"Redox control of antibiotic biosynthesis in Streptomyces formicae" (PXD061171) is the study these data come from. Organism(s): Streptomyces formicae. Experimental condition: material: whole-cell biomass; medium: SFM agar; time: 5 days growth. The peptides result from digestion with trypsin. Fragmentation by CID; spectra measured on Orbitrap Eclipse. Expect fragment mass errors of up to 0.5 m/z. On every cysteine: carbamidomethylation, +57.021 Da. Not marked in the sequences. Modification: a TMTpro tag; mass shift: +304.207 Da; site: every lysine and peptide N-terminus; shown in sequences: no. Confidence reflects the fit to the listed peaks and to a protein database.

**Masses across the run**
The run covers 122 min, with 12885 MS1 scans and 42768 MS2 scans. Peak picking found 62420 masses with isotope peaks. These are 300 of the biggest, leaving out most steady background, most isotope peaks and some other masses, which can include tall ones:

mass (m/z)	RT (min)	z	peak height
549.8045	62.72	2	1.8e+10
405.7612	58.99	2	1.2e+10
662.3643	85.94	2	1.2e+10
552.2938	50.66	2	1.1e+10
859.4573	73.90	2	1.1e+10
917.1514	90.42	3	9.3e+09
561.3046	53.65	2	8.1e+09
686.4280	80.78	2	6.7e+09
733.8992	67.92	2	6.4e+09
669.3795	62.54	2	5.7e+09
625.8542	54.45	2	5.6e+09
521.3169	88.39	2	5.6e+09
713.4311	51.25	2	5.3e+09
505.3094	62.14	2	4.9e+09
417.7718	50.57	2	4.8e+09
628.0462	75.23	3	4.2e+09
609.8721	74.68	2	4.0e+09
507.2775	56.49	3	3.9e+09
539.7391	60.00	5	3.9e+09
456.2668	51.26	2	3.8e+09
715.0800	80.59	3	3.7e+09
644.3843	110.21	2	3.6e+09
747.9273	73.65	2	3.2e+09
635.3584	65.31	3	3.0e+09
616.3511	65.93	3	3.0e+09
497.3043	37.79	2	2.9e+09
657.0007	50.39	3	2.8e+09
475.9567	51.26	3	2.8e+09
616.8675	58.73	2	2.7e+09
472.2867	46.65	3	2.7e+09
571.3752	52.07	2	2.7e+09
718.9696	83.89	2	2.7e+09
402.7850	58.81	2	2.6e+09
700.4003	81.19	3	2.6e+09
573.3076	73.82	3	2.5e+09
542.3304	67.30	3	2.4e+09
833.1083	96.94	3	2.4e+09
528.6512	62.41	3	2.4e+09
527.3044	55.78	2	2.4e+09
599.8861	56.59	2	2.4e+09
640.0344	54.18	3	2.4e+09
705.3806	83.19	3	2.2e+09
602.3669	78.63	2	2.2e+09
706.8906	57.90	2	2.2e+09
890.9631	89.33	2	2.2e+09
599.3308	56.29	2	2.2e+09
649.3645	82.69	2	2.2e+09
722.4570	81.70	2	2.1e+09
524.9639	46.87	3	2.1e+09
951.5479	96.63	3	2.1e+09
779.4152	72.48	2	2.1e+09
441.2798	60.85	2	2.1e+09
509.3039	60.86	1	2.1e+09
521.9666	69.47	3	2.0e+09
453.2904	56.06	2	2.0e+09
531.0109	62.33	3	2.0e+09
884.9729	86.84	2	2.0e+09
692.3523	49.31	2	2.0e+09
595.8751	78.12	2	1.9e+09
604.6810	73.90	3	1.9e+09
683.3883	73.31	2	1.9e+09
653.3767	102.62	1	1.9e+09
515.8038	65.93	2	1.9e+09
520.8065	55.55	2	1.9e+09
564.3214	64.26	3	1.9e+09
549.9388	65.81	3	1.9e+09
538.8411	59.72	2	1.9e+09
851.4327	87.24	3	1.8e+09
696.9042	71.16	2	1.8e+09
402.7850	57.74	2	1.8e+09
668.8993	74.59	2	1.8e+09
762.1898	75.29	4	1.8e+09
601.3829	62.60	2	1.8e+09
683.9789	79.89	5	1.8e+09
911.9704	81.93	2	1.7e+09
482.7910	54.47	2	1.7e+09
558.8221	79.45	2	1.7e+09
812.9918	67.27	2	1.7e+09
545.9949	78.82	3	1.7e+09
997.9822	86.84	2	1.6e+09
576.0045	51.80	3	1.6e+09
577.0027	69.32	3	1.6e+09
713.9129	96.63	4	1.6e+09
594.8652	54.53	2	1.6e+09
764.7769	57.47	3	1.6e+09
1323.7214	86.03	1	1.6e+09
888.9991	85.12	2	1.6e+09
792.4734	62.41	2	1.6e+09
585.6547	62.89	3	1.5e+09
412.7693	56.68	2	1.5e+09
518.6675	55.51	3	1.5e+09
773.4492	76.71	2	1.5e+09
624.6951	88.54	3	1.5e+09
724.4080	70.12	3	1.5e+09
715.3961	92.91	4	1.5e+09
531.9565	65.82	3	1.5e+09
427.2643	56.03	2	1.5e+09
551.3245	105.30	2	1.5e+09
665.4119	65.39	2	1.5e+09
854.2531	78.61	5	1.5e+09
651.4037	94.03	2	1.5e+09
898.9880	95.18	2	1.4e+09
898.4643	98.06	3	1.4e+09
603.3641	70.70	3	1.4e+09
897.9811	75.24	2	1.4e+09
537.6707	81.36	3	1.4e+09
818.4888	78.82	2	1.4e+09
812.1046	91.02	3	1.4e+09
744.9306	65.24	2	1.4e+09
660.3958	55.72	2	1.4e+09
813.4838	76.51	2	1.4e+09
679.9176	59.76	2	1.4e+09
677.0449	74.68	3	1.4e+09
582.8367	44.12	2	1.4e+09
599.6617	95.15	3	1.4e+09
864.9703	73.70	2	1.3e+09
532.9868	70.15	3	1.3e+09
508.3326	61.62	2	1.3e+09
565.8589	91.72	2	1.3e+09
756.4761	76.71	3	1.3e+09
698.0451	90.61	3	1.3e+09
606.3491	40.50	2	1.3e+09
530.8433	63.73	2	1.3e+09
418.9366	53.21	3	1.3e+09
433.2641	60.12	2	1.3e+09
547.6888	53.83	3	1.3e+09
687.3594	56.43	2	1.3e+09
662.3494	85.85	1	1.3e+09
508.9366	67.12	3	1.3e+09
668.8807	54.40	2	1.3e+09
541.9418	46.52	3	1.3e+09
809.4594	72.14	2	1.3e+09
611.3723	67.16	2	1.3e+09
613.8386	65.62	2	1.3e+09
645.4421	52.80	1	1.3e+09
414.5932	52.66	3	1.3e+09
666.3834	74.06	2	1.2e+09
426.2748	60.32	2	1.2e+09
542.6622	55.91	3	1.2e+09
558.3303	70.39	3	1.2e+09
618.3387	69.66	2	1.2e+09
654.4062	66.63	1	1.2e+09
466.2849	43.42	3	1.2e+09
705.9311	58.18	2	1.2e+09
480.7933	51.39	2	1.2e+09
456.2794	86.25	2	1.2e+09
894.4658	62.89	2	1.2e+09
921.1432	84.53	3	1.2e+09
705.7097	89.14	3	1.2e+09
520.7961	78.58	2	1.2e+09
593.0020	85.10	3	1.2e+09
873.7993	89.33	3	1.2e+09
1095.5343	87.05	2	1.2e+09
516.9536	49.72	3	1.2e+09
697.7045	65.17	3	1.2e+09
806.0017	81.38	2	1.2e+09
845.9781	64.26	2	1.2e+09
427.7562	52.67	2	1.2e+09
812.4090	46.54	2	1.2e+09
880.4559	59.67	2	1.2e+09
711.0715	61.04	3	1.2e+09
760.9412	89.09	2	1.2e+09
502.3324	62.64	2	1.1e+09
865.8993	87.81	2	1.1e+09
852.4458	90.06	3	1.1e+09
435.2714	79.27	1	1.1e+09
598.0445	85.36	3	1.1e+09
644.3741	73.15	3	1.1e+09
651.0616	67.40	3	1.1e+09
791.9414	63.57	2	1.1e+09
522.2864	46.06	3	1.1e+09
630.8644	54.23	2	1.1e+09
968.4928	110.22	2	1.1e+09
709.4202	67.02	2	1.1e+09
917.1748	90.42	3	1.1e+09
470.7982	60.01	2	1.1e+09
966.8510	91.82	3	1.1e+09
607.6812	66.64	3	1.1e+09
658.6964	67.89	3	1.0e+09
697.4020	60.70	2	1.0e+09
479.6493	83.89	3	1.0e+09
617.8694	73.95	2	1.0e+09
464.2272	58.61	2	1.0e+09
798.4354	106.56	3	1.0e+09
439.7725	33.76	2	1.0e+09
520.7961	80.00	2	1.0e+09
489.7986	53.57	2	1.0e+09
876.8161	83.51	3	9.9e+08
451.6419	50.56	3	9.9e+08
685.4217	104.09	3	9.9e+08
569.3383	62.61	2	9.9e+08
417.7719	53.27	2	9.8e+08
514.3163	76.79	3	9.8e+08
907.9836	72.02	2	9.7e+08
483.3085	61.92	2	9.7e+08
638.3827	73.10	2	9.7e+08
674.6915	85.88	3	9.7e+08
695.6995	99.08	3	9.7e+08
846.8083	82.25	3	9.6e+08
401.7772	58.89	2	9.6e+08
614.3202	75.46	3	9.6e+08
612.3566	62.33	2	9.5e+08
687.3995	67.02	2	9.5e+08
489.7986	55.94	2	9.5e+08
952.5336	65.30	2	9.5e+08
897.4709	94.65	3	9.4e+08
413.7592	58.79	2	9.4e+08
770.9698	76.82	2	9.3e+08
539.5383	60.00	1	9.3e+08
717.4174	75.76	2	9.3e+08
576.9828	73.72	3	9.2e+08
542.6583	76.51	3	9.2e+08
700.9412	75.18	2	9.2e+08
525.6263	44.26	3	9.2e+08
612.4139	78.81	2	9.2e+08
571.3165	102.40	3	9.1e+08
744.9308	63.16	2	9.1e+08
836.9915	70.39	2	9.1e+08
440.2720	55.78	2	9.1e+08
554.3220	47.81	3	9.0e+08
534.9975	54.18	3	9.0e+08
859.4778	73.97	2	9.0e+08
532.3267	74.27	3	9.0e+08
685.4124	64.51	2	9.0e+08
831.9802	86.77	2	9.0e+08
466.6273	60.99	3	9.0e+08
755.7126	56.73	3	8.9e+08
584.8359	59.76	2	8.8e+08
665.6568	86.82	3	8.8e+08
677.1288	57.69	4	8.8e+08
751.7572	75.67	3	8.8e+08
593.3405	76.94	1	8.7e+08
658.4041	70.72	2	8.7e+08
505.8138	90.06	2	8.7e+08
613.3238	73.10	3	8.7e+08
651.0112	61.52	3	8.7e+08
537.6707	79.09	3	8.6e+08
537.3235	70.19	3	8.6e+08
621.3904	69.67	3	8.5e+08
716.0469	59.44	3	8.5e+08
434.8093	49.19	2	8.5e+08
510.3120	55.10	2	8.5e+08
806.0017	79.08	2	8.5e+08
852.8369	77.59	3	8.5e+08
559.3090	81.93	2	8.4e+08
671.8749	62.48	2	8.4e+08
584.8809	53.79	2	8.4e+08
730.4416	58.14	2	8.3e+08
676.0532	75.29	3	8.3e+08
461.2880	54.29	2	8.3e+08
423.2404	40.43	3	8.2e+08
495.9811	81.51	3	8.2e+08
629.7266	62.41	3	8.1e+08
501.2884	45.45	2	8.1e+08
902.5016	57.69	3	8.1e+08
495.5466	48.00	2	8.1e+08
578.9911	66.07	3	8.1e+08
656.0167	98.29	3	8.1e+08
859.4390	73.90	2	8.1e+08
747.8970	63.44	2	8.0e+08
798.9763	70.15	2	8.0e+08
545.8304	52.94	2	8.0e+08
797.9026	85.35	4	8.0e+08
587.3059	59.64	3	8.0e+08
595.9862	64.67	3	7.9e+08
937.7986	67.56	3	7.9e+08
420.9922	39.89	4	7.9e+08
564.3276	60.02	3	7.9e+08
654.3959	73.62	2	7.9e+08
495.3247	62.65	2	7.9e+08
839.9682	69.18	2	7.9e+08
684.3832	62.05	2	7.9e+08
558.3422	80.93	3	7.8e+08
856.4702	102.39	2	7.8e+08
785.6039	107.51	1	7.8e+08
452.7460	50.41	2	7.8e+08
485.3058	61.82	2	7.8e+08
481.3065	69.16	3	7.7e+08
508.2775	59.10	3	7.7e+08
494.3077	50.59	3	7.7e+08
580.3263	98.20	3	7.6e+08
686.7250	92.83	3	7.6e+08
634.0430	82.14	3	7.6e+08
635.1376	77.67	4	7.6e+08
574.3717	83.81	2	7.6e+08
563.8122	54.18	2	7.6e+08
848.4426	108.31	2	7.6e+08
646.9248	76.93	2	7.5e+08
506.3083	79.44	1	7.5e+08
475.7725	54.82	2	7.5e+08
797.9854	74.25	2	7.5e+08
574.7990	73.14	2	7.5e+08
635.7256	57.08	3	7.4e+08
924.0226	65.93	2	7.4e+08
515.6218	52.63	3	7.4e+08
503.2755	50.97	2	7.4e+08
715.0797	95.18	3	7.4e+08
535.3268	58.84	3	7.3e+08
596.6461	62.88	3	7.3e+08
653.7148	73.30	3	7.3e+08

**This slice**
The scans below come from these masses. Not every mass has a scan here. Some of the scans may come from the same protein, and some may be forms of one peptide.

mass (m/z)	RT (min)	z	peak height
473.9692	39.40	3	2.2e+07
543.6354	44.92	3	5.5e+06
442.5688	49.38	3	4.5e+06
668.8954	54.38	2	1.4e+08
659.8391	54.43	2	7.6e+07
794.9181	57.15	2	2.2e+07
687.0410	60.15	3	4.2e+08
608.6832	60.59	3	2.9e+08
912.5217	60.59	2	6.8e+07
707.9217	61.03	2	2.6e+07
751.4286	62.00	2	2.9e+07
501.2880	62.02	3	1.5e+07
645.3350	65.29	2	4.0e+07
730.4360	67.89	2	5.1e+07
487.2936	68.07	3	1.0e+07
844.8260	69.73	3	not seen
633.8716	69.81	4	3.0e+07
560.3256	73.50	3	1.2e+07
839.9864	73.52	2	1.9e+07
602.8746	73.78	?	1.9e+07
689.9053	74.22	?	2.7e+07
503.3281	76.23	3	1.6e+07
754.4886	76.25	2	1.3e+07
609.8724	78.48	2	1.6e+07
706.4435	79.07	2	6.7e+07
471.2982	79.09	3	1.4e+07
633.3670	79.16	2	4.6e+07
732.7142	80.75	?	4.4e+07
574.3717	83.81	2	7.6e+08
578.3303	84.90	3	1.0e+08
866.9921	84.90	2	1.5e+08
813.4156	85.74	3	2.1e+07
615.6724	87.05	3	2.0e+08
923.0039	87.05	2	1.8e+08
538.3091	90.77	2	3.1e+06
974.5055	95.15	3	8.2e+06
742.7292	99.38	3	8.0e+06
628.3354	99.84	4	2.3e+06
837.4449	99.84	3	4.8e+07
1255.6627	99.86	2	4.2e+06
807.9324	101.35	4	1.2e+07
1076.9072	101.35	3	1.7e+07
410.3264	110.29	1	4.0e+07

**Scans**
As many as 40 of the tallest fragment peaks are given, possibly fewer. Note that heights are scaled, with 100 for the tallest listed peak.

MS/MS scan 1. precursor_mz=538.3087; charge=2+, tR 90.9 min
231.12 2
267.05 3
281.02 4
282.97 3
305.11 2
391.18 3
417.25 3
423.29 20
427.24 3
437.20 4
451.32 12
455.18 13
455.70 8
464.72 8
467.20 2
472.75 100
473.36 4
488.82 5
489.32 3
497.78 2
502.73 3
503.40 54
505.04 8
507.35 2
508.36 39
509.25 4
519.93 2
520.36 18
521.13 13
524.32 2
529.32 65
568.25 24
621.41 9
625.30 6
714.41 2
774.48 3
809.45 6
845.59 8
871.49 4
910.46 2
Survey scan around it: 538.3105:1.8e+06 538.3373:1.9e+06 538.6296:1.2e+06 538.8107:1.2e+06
Identified fragments: no ion series assigned
Best hit: no peptide assigned

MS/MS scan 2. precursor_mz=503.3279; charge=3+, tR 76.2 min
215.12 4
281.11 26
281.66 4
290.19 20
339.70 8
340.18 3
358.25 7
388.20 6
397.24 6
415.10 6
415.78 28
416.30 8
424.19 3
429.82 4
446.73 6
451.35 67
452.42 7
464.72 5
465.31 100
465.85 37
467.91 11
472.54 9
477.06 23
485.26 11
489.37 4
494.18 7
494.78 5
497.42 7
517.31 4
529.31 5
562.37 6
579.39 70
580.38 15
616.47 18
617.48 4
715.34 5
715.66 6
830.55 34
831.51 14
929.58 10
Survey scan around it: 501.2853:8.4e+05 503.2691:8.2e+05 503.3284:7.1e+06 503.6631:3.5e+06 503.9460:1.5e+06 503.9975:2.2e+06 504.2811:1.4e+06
Identified fragments: y1 +K (451.35) | y2 +Q (579.39) | y2++ (290.19) | y3++ +V (339.70) | y4++ +D (397.24) | y5++ +V (446.73) | b2 +LV (517.31) | b3 +V (616.47) | b4 +V (715.66) | b4++ (358.25) | b5 +D (830.55) | b5++ (415.78) | b6 +V (929.58) | b6++ (465.31) | b7++ +Q (529.31) | y2-NH3 (562.37) | y4-H2O++ (388.20) | a2 (489.37) | y1 iso1 (452.42) | y2 iso1 (580.38) | b3 iso1 (617.48) | b5 iso1 (831.51)
Best hit: LVVVDVQK (0.99)

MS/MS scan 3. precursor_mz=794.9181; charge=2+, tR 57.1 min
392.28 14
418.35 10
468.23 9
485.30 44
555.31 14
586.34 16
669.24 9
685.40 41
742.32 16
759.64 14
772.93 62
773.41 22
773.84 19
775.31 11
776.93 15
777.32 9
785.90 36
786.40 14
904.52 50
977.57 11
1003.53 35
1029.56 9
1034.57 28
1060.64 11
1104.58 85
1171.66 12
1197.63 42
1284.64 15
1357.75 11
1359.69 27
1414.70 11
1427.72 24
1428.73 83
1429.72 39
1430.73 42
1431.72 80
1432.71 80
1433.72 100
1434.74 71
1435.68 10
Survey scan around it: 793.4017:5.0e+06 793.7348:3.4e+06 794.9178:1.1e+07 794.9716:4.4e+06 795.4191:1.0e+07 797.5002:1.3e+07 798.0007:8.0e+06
Identified fragments: y5 (485.30) | y6 +T (586.34) | y7 +V (685.40) | y9 +YE (977.57) | y10 +G (1034.57) | y11 +Y (1197.63) | b1 +S (392.28) | b2 +Y (555.31) | b4 +GY (775.31) | b5 +E (904.52) | b6 +V (1003.53) | b7 +T (1104.58) | b10 +PGV (1357.75) | b11 +G (1414.70) | y5-NH3 (468.23) | precursor-H2O++ (785.90)
Best hit: SYGYEVTPGVGR (0.99)

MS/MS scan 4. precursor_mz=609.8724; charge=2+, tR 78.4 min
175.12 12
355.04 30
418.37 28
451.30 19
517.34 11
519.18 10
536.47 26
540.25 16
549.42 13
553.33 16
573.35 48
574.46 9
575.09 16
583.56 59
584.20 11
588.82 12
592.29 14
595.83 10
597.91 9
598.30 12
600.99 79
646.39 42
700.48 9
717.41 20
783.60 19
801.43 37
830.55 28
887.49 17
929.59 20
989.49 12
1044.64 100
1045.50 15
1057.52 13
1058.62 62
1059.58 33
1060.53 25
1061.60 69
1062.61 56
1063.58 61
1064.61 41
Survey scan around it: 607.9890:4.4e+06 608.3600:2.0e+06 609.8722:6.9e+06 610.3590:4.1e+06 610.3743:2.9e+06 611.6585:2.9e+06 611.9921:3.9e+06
Identified fragments: y1 +R (175.12) | y5 (573.35) | y7 +VE (801.43) | b1 +I (418.37) | b2 +V (517.34) | b3 +E (646.39) | b4 +A (717.41) | b5 +I (830.55) | b6 +V (929.59) | b7 +D (1044.64) | precursor-H2O++ (600.99) | y5 iso1 (574.46) | b7 iso1 (1045.50)
Best hit: IVEAIVDR (0.98)

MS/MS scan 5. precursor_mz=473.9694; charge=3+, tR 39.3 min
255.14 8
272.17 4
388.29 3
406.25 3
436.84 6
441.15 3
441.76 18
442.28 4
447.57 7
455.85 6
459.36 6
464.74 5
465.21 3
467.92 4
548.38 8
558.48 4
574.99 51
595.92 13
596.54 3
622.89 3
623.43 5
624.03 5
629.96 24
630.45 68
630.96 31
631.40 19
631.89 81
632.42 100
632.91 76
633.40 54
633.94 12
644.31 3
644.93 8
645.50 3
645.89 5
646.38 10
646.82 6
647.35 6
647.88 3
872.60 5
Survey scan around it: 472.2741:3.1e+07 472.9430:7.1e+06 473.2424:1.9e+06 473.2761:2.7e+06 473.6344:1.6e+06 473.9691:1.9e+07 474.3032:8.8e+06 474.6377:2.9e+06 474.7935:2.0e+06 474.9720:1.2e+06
Identified fragments: y2 +PR (272.17) | y4++ +AK (388.29) | y5 +P (872.60) | y5++ (436.84) | b1 +T (406.25) | b3 +AA (548.38) | b4 +P (645.50) | b6++ +AK (574.99) | b7++ +P (623.43) | y2-NH3 (255.14) | b2-H2O (459.36)
Best hit: TAAPAKPR (0.80)

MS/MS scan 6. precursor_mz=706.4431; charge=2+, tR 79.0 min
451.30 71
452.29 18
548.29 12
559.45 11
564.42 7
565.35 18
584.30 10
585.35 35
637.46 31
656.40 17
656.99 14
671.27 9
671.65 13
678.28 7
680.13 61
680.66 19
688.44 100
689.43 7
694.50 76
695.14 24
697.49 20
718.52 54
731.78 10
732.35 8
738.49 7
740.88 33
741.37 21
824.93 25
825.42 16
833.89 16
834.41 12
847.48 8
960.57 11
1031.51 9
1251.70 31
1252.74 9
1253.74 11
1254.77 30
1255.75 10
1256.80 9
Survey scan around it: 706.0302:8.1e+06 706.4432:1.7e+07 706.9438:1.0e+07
Identified fragments: y1 +K (451.30) | y2 +L (564.42) | y4 +PG (718.52) | y5 +E (847.48) | y6 +L (960.57) | b1 +F (452.29) | b2 +L (565.35) | b3 +E (694.50) | b2-NH3 (548.29) | precursor-H2O++ (697.49)
Best hit: FLEPGLK (0.99)

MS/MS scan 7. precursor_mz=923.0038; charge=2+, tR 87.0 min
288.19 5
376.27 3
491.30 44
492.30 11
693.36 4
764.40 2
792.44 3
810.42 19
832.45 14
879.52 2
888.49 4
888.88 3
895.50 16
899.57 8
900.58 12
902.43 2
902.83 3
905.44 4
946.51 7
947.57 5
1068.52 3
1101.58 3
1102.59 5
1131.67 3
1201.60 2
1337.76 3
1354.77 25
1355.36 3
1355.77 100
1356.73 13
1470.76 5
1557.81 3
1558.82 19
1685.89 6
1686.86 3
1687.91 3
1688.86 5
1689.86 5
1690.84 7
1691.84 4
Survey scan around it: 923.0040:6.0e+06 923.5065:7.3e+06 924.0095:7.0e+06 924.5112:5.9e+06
Identified fragments: y2 +LR (288.19) | y9 (899.57) | y11 +SD (1101.58) | y14 +PGV (1354.77) | b1 +A (376.27) | b2 +D (491.30) | b7 (946.51) | b10 +ALA (1201.60) | b14 (1557.81) | y8-H2O (810.42) | y14-NH3 (1337.76) | a9 (1102.59) | b2 iso1 (492.30)
Best hit: ADPGVSDALAGALDLR (0.90)

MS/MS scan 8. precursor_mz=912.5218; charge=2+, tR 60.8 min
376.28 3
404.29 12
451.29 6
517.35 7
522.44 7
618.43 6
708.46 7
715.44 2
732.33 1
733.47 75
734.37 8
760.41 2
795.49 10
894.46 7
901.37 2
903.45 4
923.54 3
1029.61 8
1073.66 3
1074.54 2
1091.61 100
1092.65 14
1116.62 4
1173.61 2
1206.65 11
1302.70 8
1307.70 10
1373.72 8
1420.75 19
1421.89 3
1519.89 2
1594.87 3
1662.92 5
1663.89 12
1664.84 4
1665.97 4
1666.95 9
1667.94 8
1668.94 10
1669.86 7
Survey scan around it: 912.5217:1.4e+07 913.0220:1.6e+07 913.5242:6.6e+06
Identified fragments: y1 +K (451.29) | y2 +A (522.44) | y4 +GE (708.46) | y5 +S (795.49) | y6 +Q (923.54) | y8 +PA (1091.61) | y9 +D (1206.65) | y10 +T (1307.70) | y11 +L (1420.75) | b1 +V (404.29) | b2 +L (517.35) | b3 +T (618.43) | b4 +D (733.47) | b7 +PAQ (1029.61) | b8 +S (1116.62) | b9 +G (1173.61) | b10 +E (1302.70) | b11 +A (1373.72) | y8-H2O (1073.66) | b4-H2O (715.44) | a1 (376.28) | precursor-H2O++ (903.45) | b4 iso1 (734.37) | y8 iso1 (1092.65) | y11 iso1 (1421.89)
Best hit: VLTDPAQSGEAK (0.99)

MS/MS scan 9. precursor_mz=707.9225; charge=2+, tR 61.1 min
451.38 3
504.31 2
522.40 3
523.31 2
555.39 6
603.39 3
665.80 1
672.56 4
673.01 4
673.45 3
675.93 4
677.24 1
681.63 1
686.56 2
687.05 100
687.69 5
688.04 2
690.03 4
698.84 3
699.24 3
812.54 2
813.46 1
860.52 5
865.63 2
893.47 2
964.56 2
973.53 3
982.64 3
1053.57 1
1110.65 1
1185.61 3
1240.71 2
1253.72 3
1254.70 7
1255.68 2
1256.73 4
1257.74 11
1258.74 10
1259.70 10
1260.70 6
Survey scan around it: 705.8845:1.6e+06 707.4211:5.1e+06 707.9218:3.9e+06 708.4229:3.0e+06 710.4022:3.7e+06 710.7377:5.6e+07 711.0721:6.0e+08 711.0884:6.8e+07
Identified fragments: y5 (555.39) | y10 (982.64) | b3 +GAA (504.31) | b4 +V (603.39) | b7 +AGE (860.52) | b8 +L (973.53) | b11 +PVA (1240.71) | y9-H2O (893.47) | y10-H2O (964.56) | precursor-H2O++ (698.84)
Best hit: GAAVAGELPVAR (0.90)

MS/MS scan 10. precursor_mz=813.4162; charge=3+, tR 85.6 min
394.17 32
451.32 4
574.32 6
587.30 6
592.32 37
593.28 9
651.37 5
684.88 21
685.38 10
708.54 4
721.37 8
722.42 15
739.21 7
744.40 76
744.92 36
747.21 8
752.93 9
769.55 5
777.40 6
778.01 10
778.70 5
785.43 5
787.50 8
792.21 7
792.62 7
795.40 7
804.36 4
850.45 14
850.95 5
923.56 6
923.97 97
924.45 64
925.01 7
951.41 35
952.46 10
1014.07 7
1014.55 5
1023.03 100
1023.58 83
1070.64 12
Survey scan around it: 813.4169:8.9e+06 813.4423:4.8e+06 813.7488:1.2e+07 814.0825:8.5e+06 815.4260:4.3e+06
Identified fragments: y3 +PDY (394.17) | y5 +PT (592.32) | y6 +F (739.21) | y8 +PD (951.41) | b11++ (651.37) | b13++ +GE (744.40) | b15++ +PD (850.45) | b16++ +F (923.97) | b18++ +PT (1023.03) | y5-H2O (574.32) | y6-H2O (721.37) | b18-H2O++ (1014.07) | y5 iso1 (593.28) | y8 iso1 (952.46)
Best hit: AAGRPVIGFGAGEPDFPTPDY (0.90)

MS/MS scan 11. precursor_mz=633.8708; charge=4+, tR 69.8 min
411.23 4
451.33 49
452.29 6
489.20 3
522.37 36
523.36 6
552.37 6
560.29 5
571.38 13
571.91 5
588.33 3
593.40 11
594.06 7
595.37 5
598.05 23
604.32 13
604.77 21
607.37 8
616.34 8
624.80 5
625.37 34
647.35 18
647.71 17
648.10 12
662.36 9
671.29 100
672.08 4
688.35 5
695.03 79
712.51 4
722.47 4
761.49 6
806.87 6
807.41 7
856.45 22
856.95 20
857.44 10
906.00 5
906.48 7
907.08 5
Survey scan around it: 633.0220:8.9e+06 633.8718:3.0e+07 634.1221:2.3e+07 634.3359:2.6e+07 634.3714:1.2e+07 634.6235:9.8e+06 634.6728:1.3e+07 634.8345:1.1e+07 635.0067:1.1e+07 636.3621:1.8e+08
Identified fragments: y1 +K (451.33) | y2 +A (522.37) | y3 +A (593.40) | y4 +E (722.47) | y5++ +V (411.23) | b13++ (806.87) | b14++ +V (856.95) | b15++ +V (906.00) | y1 iso1 (452.29) | y2 iso1 (523.36)
Best hit: AVVQPGGSVRDELVVEAAK (0.90)

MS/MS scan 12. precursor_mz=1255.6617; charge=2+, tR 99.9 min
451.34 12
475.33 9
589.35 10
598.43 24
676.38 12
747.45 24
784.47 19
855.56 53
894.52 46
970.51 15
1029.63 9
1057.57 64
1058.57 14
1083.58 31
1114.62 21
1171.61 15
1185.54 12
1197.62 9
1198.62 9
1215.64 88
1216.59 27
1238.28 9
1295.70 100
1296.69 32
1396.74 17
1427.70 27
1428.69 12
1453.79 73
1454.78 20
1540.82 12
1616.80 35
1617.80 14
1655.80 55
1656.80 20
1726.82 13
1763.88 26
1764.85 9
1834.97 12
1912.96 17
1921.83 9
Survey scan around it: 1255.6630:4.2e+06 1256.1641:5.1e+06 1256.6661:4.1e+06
Identified fragments: y1 +K (451.34) | y2 +F (598.43) | y3 +W (784.47) | y4 +A (855.56) | y5 +D (970.51) | y6 +L (1083.58) | y8 +PD (1295.70) | y9 +T (1396.74) | y10 +G (1453.79) | y11 +Y (1616.80) | y12 +F (1763.88) | y13 +A (1834.97) | y14 +S (1921.83) | b2 +AV (475.33) | b3 +N (589.35) | b4 +S (676.38) | b5 +A (747.45) | b6 +F (894.52) | b7 +Y (1057.57) | b8 +G (1114.62) | b9 +T (1215.64) | b11 +PD (1427.70) | b12 +L (1540.82) | b13 +D (1655.80) | b14 +A (1726.82) | b15 +W (1912.96) | b9-H2O (1197.62) | a7 (1029.63) | b7 iso1 (1058.57) | b9 iso1 (1216.59) | y8 iso1 (1296.69) | b11 iso1 (1428.69) | y10 iso1 (1454.78) | y11 iso1 (1617.80) | b13 iso1 (1656.80) | y12 iso1 (1764.85)
Best hit: AVNSAFYGTPDLDAWFK (0.99)

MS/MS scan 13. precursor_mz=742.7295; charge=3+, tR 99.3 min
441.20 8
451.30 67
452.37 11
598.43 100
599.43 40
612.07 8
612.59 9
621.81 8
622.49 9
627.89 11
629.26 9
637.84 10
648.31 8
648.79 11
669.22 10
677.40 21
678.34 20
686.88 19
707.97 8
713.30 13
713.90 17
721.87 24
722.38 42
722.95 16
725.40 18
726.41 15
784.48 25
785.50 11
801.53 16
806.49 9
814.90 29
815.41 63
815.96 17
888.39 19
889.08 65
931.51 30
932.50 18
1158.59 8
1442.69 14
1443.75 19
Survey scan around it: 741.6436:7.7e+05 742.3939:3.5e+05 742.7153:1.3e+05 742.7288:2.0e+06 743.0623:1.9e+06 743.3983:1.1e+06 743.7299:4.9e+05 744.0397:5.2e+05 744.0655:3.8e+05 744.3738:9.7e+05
Compared with scan 12, the neutral mass is about 284.14 Da lighter. Shared peaks include scan 12's y1, y2 and y3. Moved by the same mass: that scan's b9 to 931.51 (b6 here), b14 to 1442.69 (b11 here).
Identified fragments: y1 +K (451.30) | y2 +F (598.43) | y3 +W (784.48) | y8++ (648.79) | b6 (931.51) | b9++ +PDL (629.26) | b11 +DA (1442.69) | b11++ (721.87) | b12++ +W (814.90) | b13++ +F (888.39) | b10-H2O++ (677.40) | y1 iso1 (452.37) | y2 iso1 (599.43) | y3 iso1 (785.50) | b6 iso1 (932.50)
Best hit: SAFYGTPDLDAWFK (0.90)

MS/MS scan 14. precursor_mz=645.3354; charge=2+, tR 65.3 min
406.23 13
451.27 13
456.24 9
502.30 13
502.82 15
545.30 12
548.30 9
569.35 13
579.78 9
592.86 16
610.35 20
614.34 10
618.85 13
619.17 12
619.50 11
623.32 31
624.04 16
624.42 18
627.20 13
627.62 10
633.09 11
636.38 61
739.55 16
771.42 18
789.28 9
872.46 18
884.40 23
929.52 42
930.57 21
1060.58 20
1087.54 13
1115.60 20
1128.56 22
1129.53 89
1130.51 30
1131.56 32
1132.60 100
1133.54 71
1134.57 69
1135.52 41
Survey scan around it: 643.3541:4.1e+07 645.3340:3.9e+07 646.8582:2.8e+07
Identified fragments: y7 (884.40) | b1 +T (406.23) | b2 +Y (569.35) | b4 +AM (771.42) | b5 +T (872.46) | b6 +G (929.52) | b7 +W (1115.60) | y4-NH3 (502.30) | a7 (1087.54) | precursor-H2O++ (636.38) | b6 iso1 (930.57)
Best hit: TYAMTGWR (0.99)

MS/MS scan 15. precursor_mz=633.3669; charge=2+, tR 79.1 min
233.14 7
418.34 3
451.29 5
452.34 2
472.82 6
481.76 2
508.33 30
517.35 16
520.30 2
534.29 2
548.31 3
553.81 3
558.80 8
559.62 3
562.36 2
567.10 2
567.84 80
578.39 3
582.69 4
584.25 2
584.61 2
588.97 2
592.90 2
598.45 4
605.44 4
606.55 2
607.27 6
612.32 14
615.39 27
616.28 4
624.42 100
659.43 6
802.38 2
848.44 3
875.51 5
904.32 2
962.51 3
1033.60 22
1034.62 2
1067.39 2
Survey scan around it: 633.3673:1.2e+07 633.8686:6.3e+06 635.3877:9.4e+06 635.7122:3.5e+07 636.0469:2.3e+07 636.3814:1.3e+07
Identified fragments: y2 +TL (233.14) | y5 +ESA (520.30) | y6 +S (607.27) | y9 +GAI (848.44) | b1 +I (418.34) | b4 +GAI (659.43) | b6 +SE (875.51) | b7 +S (962.51) | b8 +A (1033.60) | precursor-H2O++ (624.42) | b8 iso1 (1034.62)
Best hit: IGAISESATL (0.99)

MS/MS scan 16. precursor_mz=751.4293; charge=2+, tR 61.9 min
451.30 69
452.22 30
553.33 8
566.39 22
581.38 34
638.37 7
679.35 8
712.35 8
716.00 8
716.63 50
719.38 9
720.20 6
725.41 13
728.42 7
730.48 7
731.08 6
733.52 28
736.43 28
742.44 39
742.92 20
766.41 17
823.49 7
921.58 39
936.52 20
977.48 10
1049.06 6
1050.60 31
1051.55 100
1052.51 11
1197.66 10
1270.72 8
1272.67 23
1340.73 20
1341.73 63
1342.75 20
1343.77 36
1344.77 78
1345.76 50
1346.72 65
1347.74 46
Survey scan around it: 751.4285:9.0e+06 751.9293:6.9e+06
Identified fragments: y1 +K (451.30) | y2 +D (566.39) | y3 +L (679.35) | y4 +G (736.43) | y6 +GQ (921.58) | y7 +E (1050.60) | b2 +FE (581.38) | b3 +G (638.37) | b4 +Q (766.41) | b5 +G (823.49) | b6 +L (936.52) | b7 +D (1051.55) | y4-NH3 (719.38) | a2 (553.33) | precursor-H2O++ (742.44) | b7 iso1 (1052.51)
Best hit: FEGQGLDK (0.99)

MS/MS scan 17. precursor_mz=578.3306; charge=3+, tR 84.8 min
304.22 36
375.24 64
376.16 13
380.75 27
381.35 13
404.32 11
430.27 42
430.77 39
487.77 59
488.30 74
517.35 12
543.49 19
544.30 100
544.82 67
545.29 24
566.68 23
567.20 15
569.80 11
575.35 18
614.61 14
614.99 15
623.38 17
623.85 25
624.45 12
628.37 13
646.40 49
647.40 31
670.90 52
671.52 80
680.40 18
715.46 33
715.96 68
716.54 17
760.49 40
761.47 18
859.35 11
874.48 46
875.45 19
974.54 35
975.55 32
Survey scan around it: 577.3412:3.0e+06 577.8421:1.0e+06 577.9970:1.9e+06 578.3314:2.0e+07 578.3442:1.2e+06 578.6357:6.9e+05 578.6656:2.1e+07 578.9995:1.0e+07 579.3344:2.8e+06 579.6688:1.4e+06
Identified fragments: y2 +ER (304.22) | y3 +A (375.24) | y4 +I (488.30) | y5 +S (575.35) | y6 +A (646.40) | y8 +DL (874.48) | b1 +V (404.32) | b2 +L (517.35) | b4 +DQ (760.49) | b6 +VD (974.54) | b7++ +L (544.30) | b9++ +AS (623.85) | b11++ +IA (715.46) | y6-H2O (628.37) | b9-H2O++ (614.61) | b10-H2O++ (670.90) | y3 iso1 (376.16) | b4 iso1 (761.47) | y8 iso1 (875.45)
Best hit: VLDQVDLASIAER (0.99)

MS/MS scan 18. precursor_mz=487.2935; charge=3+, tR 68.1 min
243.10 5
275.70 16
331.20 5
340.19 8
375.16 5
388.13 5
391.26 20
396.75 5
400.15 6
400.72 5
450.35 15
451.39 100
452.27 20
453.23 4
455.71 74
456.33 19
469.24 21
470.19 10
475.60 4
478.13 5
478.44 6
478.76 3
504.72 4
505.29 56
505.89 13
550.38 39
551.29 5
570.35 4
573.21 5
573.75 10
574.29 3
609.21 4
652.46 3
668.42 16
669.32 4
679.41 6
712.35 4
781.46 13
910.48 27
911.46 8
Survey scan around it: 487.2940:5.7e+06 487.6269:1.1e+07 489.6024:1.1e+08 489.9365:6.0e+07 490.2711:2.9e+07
Identified fragments: y1 +K (451.39) | y2 +V (550.38) | y2++ (275.70) | y3 +E (679.41) | y3++ (340.19) | y4++ +L (396.75) | b3 +YAE (668.42) | b4 +L (781.46) | b4++ (391.26) | b5 +E (910.48) | b5++ (455.71) | b6++ +V (505.29) | y1 iso1 (452.27) | y2 iso1 (551.29) | b3 iso1 (669.32) | b5 iso1 (911.46)
Best hit: YAELEVK (0.99)

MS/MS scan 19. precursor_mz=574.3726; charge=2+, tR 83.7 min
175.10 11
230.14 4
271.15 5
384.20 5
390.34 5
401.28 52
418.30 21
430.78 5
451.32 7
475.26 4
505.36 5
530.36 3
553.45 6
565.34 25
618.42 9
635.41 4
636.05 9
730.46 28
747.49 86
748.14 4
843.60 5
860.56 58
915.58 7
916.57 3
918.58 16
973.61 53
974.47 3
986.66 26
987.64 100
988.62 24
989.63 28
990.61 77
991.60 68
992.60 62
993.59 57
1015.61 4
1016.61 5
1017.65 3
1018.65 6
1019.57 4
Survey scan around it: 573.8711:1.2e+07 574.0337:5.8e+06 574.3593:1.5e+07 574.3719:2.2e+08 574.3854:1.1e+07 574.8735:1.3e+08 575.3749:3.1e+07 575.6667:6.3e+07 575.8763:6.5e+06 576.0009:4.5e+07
Identified fragments: y1 +R (175.10) | y3 +LI (401.28) | y4 +E (530.36) | y6 +SL (730.46) | b1 +L (418.30) | b2 +S (505.36) | b3 +L (618.42) | b4 +E (747.49) | b5 +L (860.56) | b6 +I (973.61) | y2-NH3 (271.15) | y3-NH3 (384.20) | a1 (390.34) | precursor-H2O++ (565.34) | b6 iso1 (974.47)
Best hit: LSLELIR (0.99)

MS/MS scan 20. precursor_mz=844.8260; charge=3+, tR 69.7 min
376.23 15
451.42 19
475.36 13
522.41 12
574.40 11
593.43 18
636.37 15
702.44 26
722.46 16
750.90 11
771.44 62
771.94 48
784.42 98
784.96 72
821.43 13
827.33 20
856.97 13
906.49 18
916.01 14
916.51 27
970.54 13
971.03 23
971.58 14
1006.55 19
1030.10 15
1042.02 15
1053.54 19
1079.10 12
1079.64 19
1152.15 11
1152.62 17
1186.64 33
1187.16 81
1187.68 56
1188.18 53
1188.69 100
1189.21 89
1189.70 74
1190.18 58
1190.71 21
The same neutral mass as scan 11, at another charge and at about the same time. The peaks in common include that scan's b14++, b15++, y1, y2, y3 and y4.
Identified fragments: y1 +K (451.42) | y2 +A (522.41) | y3 +A (593.43) | y4 +E (722.46) | y5 +V (821.43) | y15++ (916.51) | y18++ +VVQ (1079.10) | b1 +A (376.23) | b2 +V (475.36) | b3 +V (574.40) | b4 +Q (702.44) | b12++ (750.90) | b14++ +LV (856.97) | b15++ +V (906.49) | b16++ +E (970.54) | b17++ +A (1006.55) | b18++ +A (1042.02)
Best hit: AVVQPGGSVRDELVVEAAK (0.99)

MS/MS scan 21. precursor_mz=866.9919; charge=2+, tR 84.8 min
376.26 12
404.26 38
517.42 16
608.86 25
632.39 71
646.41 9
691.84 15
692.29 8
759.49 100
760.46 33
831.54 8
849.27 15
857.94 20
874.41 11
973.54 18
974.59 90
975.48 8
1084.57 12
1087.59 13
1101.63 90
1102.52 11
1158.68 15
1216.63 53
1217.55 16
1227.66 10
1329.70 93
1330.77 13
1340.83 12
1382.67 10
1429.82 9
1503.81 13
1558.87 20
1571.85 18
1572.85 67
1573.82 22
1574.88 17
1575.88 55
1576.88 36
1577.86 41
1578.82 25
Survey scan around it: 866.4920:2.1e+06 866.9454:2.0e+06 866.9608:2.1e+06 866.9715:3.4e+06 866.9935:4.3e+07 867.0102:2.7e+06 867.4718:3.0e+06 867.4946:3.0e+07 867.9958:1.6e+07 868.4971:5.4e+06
Same neutral mass as scan 17, in a different charge state and at about the same time. Recurring here: that scan's b1, b2, b6, y6 and y8.
Identified fragments: y6 (646.41) | y7 +L (759.49) | y8 +D (874.41) | y9 +V (973.54) | y10 +Q (1101.63) | y11 +D (1216.63) | y11++ (608.86) | y12 +L (1329.70) | b1 +V (404.26) | b2 +L (517.42) | b3 +D (632.39) | b6 +QVD (974.59) | b7 +L (1087.59) | b8 +A (1158.68) | b11 +SIA (1429.82) | b12 +E (1558.87) | y10-NH3 (1084.57) | b9-H2O (1227.66) | b10-H2O (1340.83) | a1 (376.26) | a5 (831.54) | precursor-H2O++ (857.94) | b6 iso1 (975.48) | y10 iso1 (1102.52) | y11 iso1 (1217.55) | y12 iso1 (1330.77)
Best hit: VLDQVDLASIAER (0.99)

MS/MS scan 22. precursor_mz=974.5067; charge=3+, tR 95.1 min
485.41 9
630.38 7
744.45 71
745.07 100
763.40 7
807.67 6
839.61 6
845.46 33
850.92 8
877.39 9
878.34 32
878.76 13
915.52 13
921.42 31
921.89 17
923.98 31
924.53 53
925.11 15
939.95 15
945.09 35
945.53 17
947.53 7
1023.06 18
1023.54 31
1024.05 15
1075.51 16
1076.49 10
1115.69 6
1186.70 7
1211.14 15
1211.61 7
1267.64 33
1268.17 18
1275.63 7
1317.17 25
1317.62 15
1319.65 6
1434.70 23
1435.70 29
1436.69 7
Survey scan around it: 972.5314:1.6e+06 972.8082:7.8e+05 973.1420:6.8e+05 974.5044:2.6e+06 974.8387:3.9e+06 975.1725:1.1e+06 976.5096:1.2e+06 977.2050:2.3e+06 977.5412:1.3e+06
Compared with scan 10, the neutral mass is about 483.27 Da heavier. Shared peaks include that scan's b13++, b15++ and b16++. Shifted by that mass: that scan's y3 to 877.39 (y8 here), y5 to 1075.51 (y10 here), y8 to 1434.70 (y13 here).
Identified fragments: y8 (877.39) | y10 +PT (1075.51) | y13 +PDF (1434.70) | b7++ (485.41) | b13++ (744.45) | b15++ +PD (850.92) | b16++ +F (923.98) | b18++ +PT (1023.54) | b22++ (1267.64) | b23++ +V (1317.17) | y12-H2O (1319.65) | b6-NH3 (839.61) | y10 iso1 (1076.49)
Best hit: AAGRPVIGFGAGEPDFPTPDYIVEAA (0.90)

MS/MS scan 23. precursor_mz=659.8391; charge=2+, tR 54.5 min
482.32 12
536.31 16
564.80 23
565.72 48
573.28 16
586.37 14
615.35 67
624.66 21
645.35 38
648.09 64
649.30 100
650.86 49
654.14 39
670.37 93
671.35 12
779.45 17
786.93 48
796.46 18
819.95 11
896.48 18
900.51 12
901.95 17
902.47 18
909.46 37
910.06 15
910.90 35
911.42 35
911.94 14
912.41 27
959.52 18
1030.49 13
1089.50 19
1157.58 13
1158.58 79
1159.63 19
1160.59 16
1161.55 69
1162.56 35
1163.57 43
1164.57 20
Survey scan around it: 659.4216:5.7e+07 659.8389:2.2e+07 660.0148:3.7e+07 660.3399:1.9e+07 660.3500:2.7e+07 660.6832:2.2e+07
Identified fragments: y6 (670.37) | b4 (649.30) | b5 +F (796.46) | b6 +Y (959.52) | b7 +A (1030.49) | precursor-H2O++ (650.86) | y6 iso1 (671.35)
Best hit: SAADFYAGGR (0.90)

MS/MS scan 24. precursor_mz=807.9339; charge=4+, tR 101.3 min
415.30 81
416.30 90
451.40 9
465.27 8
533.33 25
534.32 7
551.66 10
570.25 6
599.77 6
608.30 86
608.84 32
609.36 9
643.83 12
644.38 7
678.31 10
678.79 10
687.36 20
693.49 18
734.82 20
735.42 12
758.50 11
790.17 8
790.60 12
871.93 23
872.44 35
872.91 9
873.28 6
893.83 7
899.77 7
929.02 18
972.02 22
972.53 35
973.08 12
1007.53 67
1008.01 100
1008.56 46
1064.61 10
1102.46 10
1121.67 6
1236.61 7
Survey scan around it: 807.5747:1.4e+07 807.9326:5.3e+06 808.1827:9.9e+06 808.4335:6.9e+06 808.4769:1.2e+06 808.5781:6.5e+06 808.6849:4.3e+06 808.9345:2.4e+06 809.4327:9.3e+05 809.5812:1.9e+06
Identified fragments: y7 (872.44) | y8++ +G (465.27) | y15++ (871.93) | y16++ +L (929.02) | y17++ +S (972.53) | y18++ +A (1008.01) | y22++ (1236.61) | y25+++ +PGA (899.77) | b2 +NN (533.33) | b4 +PG (687.36) | b8 (1102.46) | b9++ +I (608.30) | b10++ +A (643.83) | y10++ or b8++ (551.66) | b2 iso1 (534.32)
Best hit: NNPGADDNIASLIDVWQATGRPVVFVR (0.90)

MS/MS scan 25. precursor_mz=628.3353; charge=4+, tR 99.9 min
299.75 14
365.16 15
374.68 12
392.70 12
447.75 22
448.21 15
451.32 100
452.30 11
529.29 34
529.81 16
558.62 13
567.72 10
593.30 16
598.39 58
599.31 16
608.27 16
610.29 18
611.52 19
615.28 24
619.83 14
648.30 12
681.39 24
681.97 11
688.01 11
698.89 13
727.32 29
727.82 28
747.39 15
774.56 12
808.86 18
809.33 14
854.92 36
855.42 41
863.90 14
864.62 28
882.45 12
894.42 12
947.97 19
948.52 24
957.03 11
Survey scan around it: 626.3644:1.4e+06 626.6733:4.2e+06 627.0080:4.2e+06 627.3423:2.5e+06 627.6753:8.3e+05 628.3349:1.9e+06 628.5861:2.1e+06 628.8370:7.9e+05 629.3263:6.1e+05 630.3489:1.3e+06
Same neutral mass as scan 12, in a different charge state and at about the same time. The peaks in common include that scan's b5, b6, y1, y2 and y4.
Identified fragments: y1 +K (451.32) | y2 +F (598.39) | y2++ (299.75) | y3++ +W (392.70) | y4 +A (855.42) | y9++ (698.89) | y10++ +G (727.32) | y11++ +Y (808.86) | y12++ +F (882.45) | b5 (747.39) | b6 +F (894.42) | b7++ +Y (529.29) | b9++ +GT (608.27) | b14++ (863.90) | b15++ +W (957.03) | b14-H2O++ (854.92) | b15-H2O++ (947.97) | y1 iso1 (452.30) | y2 iso1 (599.31)
Best hit: AVNSAFYGTPDLDAWFK (0.99)

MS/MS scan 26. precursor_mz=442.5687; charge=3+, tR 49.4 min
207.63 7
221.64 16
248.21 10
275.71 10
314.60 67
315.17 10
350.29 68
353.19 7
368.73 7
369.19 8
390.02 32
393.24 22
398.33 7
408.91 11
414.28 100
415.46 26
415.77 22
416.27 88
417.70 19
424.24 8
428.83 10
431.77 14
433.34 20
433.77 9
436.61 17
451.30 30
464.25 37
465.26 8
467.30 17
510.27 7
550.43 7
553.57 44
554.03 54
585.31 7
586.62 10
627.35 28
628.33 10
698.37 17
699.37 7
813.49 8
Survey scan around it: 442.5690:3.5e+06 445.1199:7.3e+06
Identified fragments: y3 +AFR (393.24) | y4 +A (464.25) | y5 +Y (627.35) | y6 +A (698.37) | y7 +D (813.49) | b1++ +H (221.64) | b5++ (431.77) | b6++ +A (467.30) | y7-H2O++ (398.33) | y8-H2O++ (433.77) | a1 (414.28) | y5++ or b3++ (314.60) | precursor-H2O+++ (436.61) | y4 iso1 (465.26)
Best hit: HADAYAAFR (0.99)

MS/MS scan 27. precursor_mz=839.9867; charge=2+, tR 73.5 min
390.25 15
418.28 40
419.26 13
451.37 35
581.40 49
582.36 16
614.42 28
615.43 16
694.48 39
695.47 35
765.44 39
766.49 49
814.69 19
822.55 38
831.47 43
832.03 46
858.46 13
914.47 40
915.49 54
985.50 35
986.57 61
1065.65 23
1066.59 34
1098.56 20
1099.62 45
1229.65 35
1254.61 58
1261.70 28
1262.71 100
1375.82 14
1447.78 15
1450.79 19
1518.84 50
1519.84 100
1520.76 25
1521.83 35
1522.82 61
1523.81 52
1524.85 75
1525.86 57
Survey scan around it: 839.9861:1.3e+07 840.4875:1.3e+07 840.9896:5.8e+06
Identified fragments: y1 +K (451.37) | y2 +Y (614.42) | y5 +GNE (914.47) | y6 +A (985.50) | y7 +L (1098.56) | y8 +Y (1261.70) | b1 +L (418.28) | b2 +Y (581.40) | b3 +L (694.48) | b4 +A (765.44) | b5 +G (822.55) | b7 +NE (1065.65) | a1 (390.25) | precursor-H2O++ (831.47) | b1 iso1 (419.26) | b2 iso1 (582.36)
Best hit: LYLAGNEYK (0.99)

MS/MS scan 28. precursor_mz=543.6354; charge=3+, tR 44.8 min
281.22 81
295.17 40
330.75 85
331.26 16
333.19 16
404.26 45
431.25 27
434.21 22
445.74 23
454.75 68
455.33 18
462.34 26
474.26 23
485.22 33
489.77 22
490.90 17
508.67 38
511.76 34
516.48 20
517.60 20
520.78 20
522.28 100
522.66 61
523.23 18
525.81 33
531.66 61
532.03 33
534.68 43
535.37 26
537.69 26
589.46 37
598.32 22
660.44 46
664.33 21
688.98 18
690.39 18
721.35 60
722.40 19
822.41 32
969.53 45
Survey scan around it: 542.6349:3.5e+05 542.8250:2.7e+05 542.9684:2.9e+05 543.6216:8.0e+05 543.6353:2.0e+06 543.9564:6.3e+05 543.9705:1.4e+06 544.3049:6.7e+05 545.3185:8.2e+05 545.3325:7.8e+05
Identified fragments: no ion series assigned
Best hit: no peptide assigned

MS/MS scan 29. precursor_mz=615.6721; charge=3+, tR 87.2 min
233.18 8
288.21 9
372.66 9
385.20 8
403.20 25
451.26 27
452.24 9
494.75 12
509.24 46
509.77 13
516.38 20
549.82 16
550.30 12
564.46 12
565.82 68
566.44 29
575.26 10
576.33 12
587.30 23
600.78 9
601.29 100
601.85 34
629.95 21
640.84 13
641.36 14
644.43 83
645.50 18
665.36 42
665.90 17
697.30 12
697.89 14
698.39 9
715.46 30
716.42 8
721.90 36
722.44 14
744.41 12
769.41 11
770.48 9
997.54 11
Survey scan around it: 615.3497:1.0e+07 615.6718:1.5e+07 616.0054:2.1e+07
Identified fragments: y2 +LR (288.21) | y3 +D (403.20) | y4 +L (516.38) | y5 +A (587.30) | y6 +G (644.43) | y7 +A (715.46) | y12++ (600.78) | b5 (744.41) | b8++ +SDA (509.24) | b9++ +L (565.82) | b12++ +AGA (665.36) | b13++ +L (721.90) | y3-H2O (385.20) | y7 iso1 (716.42)
Best hit: ADPGVSDALAGALDLR (0.99)

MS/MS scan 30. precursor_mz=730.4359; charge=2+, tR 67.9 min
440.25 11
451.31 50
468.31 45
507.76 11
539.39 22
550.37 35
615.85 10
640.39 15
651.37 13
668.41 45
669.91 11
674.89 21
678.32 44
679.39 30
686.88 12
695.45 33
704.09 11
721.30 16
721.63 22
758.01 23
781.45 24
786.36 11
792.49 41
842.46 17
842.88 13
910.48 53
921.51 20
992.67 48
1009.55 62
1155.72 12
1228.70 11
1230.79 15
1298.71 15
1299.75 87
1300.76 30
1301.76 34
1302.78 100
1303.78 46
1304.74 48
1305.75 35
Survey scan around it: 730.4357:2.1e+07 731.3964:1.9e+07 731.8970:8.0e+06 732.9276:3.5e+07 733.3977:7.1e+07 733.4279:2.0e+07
The same neutral mass as scan 18, in a different charge state and at about the same time. Shared peaks include that scan's b3, b4, b5, y1 and y2.
Identified fragments: y1 +K (451.31) | y2 +V (550.37) | y4 +LE (792.49) | y5 +E (921.51) | y6 +A (992.67) | b1 +Y (468.31) | b2 +A (539.39) | b3 +E (668.41) | b4 +L (781.45) | b5 +E (910.48) | b6 +V (1009.55) | b3-NH3 (651.37) | a1 (440.25) | a3 (640.39) | precursor-H2O++ (721.63)
Best hit: YAELEVK (0.99)

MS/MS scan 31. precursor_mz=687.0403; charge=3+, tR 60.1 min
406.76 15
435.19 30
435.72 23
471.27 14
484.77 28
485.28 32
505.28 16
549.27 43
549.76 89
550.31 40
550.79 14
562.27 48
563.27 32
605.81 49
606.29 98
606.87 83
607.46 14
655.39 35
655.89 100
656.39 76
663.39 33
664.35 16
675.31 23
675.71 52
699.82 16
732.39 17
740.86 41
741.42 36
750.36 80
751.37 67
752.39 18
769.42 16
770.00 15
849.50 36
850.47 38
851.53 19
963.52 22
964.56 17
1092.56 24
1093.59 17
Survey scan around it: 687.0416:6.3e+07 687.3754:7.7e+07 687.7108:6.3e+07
Identified fragments: y5 (505.28) | y6 +G (562.27) | y7 +T (663.39) | y8 +S (750.36) | b4 (741.42) | b5++ +A (406.76) | b6++ +G (435.19) | b7++ +V (485.28) | b8++ +E (549.76) | b9++ +L (606.29) | b10++ +V (655.39) | y8-H2O (732.39) | y17++ or y9 (849.50) | y7 iso1 (664.35)
Best hit: GLHEAGVELVSTGSTAAR (0.99)

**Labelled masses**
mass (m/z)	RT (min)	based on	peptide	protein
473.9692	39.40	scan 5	TAAPAKPR (uncertain)	Adenylosuccinate lyase (A0A291Q115), if the peptide is right
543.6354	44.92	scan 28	not assigned	-
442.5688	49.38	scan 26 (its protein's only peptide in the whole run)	HADAYAAFR	Glycosyl (A0A291Q9H0) (rests on one peptide)
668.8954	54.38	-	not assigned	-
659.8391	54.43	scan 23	SAADFYAGGR	Symporter YjcG (A0A291Q5I1)
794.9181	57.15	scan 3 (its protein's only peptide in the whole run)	SYGYEVTPGVGR	N-acetyl-L,L-diaminopimelate deacetylase (A0A291QHR9) (rests on one peptide)
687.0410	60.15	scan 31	GLHEAGVELVSTGSTAAR	purH
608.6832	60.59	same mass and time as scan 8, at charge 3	VLTDPAQSGEAK	atpH
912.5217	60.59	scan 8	VLTDPAQSGEAK	atpH
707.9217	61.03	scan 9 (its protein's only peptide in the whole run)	GAAVAGELPVAR	priA (rests on one peptide)
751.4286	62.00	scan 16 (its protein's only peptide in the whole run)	FEGQGLDK	trmB (rests on one peptide)
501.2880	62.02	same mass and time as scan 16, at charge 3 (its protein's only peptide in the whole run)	FEGQGLDK	trmB (rests on one peptide)
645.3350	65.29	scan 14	TYAMTGWR	Aminotransferase (A0A291QEE0)
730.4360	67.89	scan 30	YAELEVK	Symporter YjcG (A0A291Q5I1)
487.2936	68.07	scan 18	YAELEVK	Symporter YjcG (A0A291Q5I1)
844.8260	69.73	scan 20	AVVQPGGSVRDELVVEAAK	purH
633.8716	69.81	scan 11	AVVQPGGSVRDELVVEAAK	purH
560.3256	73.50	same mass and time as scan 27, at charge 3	LYLAGNEYK	Putative secreted protein (A0A291Q0G6)
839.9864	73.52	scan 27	LYLAGNEYK	Putative secreted protein (A0A291Q0G6)
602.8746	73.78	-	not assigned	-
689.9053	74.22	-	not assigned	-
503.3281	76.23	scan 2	LVVVDVQK	Isochorismatase (A0A291QD41)
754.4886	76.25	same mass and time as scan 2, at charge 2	LVVVDVQK	Isochorismatase (A0A291QD41)
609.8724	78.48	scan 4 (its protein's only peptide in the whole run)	IVEAIVDR	Transcriptional regulator, TetR family (A0A291QM96) (rests on one peptide)
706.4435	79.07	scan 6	FLEPGLK	Symporter YjcG (A0A291Q5I1)
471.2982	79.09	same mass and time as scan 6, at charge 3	FLEPGLK	Symporter YjcG (A0A291Q5I1)
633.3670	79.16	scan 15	IGAISESATL	Aminotransferase (A0A291QEE0)
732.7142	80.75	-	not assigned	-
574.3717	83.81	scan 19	LSLELIR	Adenylosuccinate lyase (A0A291Q115)
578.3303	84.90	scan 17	VLDQVDLASIAER	Adenylosuccinate lyase (A0A291Q115)
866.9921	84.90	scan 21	VLDQVDLASIAER	Adenylosuccinate lyase (A0A291Q115)
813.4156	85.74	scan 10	AAGRPVIGFGAGEPDFPTPDY	Aminotransferase (A0A291QEE0)
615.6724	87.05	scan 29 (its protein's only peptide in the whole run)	ADPGVSDALAGALDLR	GTP cyclohydrolase 1 type 2 homolog (A0A291Q753) (rests on one peptide)
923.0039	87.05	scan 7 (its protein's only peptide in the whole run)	ADPGVSDALAGALDLR	GTP cyclohydrolase 1 type 2 homolog (A0A291Q753) (rests on one peptide)
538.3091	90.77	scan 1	not assigned	-
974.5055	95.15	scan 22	AAGRPVIGFGAGEPDFPTPDYIVEAA	Aminotransferase (A0A291QEE0)
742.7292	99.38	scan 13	SAFYGTPDLDAWFK	Isochorismatase (A0A291QD41)
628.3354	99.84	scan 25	AVNSAFYGTPDLDAWFK	Isochorismatase (A0A291QD41)
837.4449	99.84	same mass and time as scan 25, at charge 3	AVNSAFYGTPDLDAWFK	Isochorismatase (A0A291QD41)
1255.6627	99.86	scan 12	AVNSAFYGTPDLDAWFK	Isochorismatase (A0A291QD41)
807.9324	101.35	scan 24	NNPGADDNIASLIDVWQATGRPVVFVR	Isochorismatase (A0A291QD41)
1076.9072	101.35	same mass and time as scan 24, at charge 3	NNPGADDNIASLIDVWQATGRPVVFVR	Isochorismatase (A0A291QD41)
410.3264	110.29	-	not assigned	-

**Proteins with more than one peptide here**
- Scans 2, 12, 13, 24 and 25: 4 peptides of Isochorismatase (KY5_4524c, A0A291QD41). These scans cover residues 9-16, 28-54 and 94-110 of its 194 residues.
- Scans 6, 18, 23 and 30: 3 peptides of Symporter YjcG (KY5_1729c, A0A291Q5I1). These scans cover residues 48-57, 244-250 and 531-537 of its 545 residues.
- Scans 10, 14, 15 and 22: 4 peptides of Aminotransferase (KY5_4777c, A0A291QEE0). These scans cover residues 28-37, 48-73 and 260-267 of its 420 residues.
- Scans 11, 20 and 31: 2 peptides of Bifunctional purine biosynthesis protein PurH (purH, A0A291QEP5). These scans cover residues 29-46 and 486-504 of its 520 residues.
- Scans 17, 19 and 21: 2 peptides of Adenylosuccinate lyase (KY5_0401, A0A291Q115). These scans cover residues 67-79 and 123-129 of its 482 residues. Scan 5 may belong here too.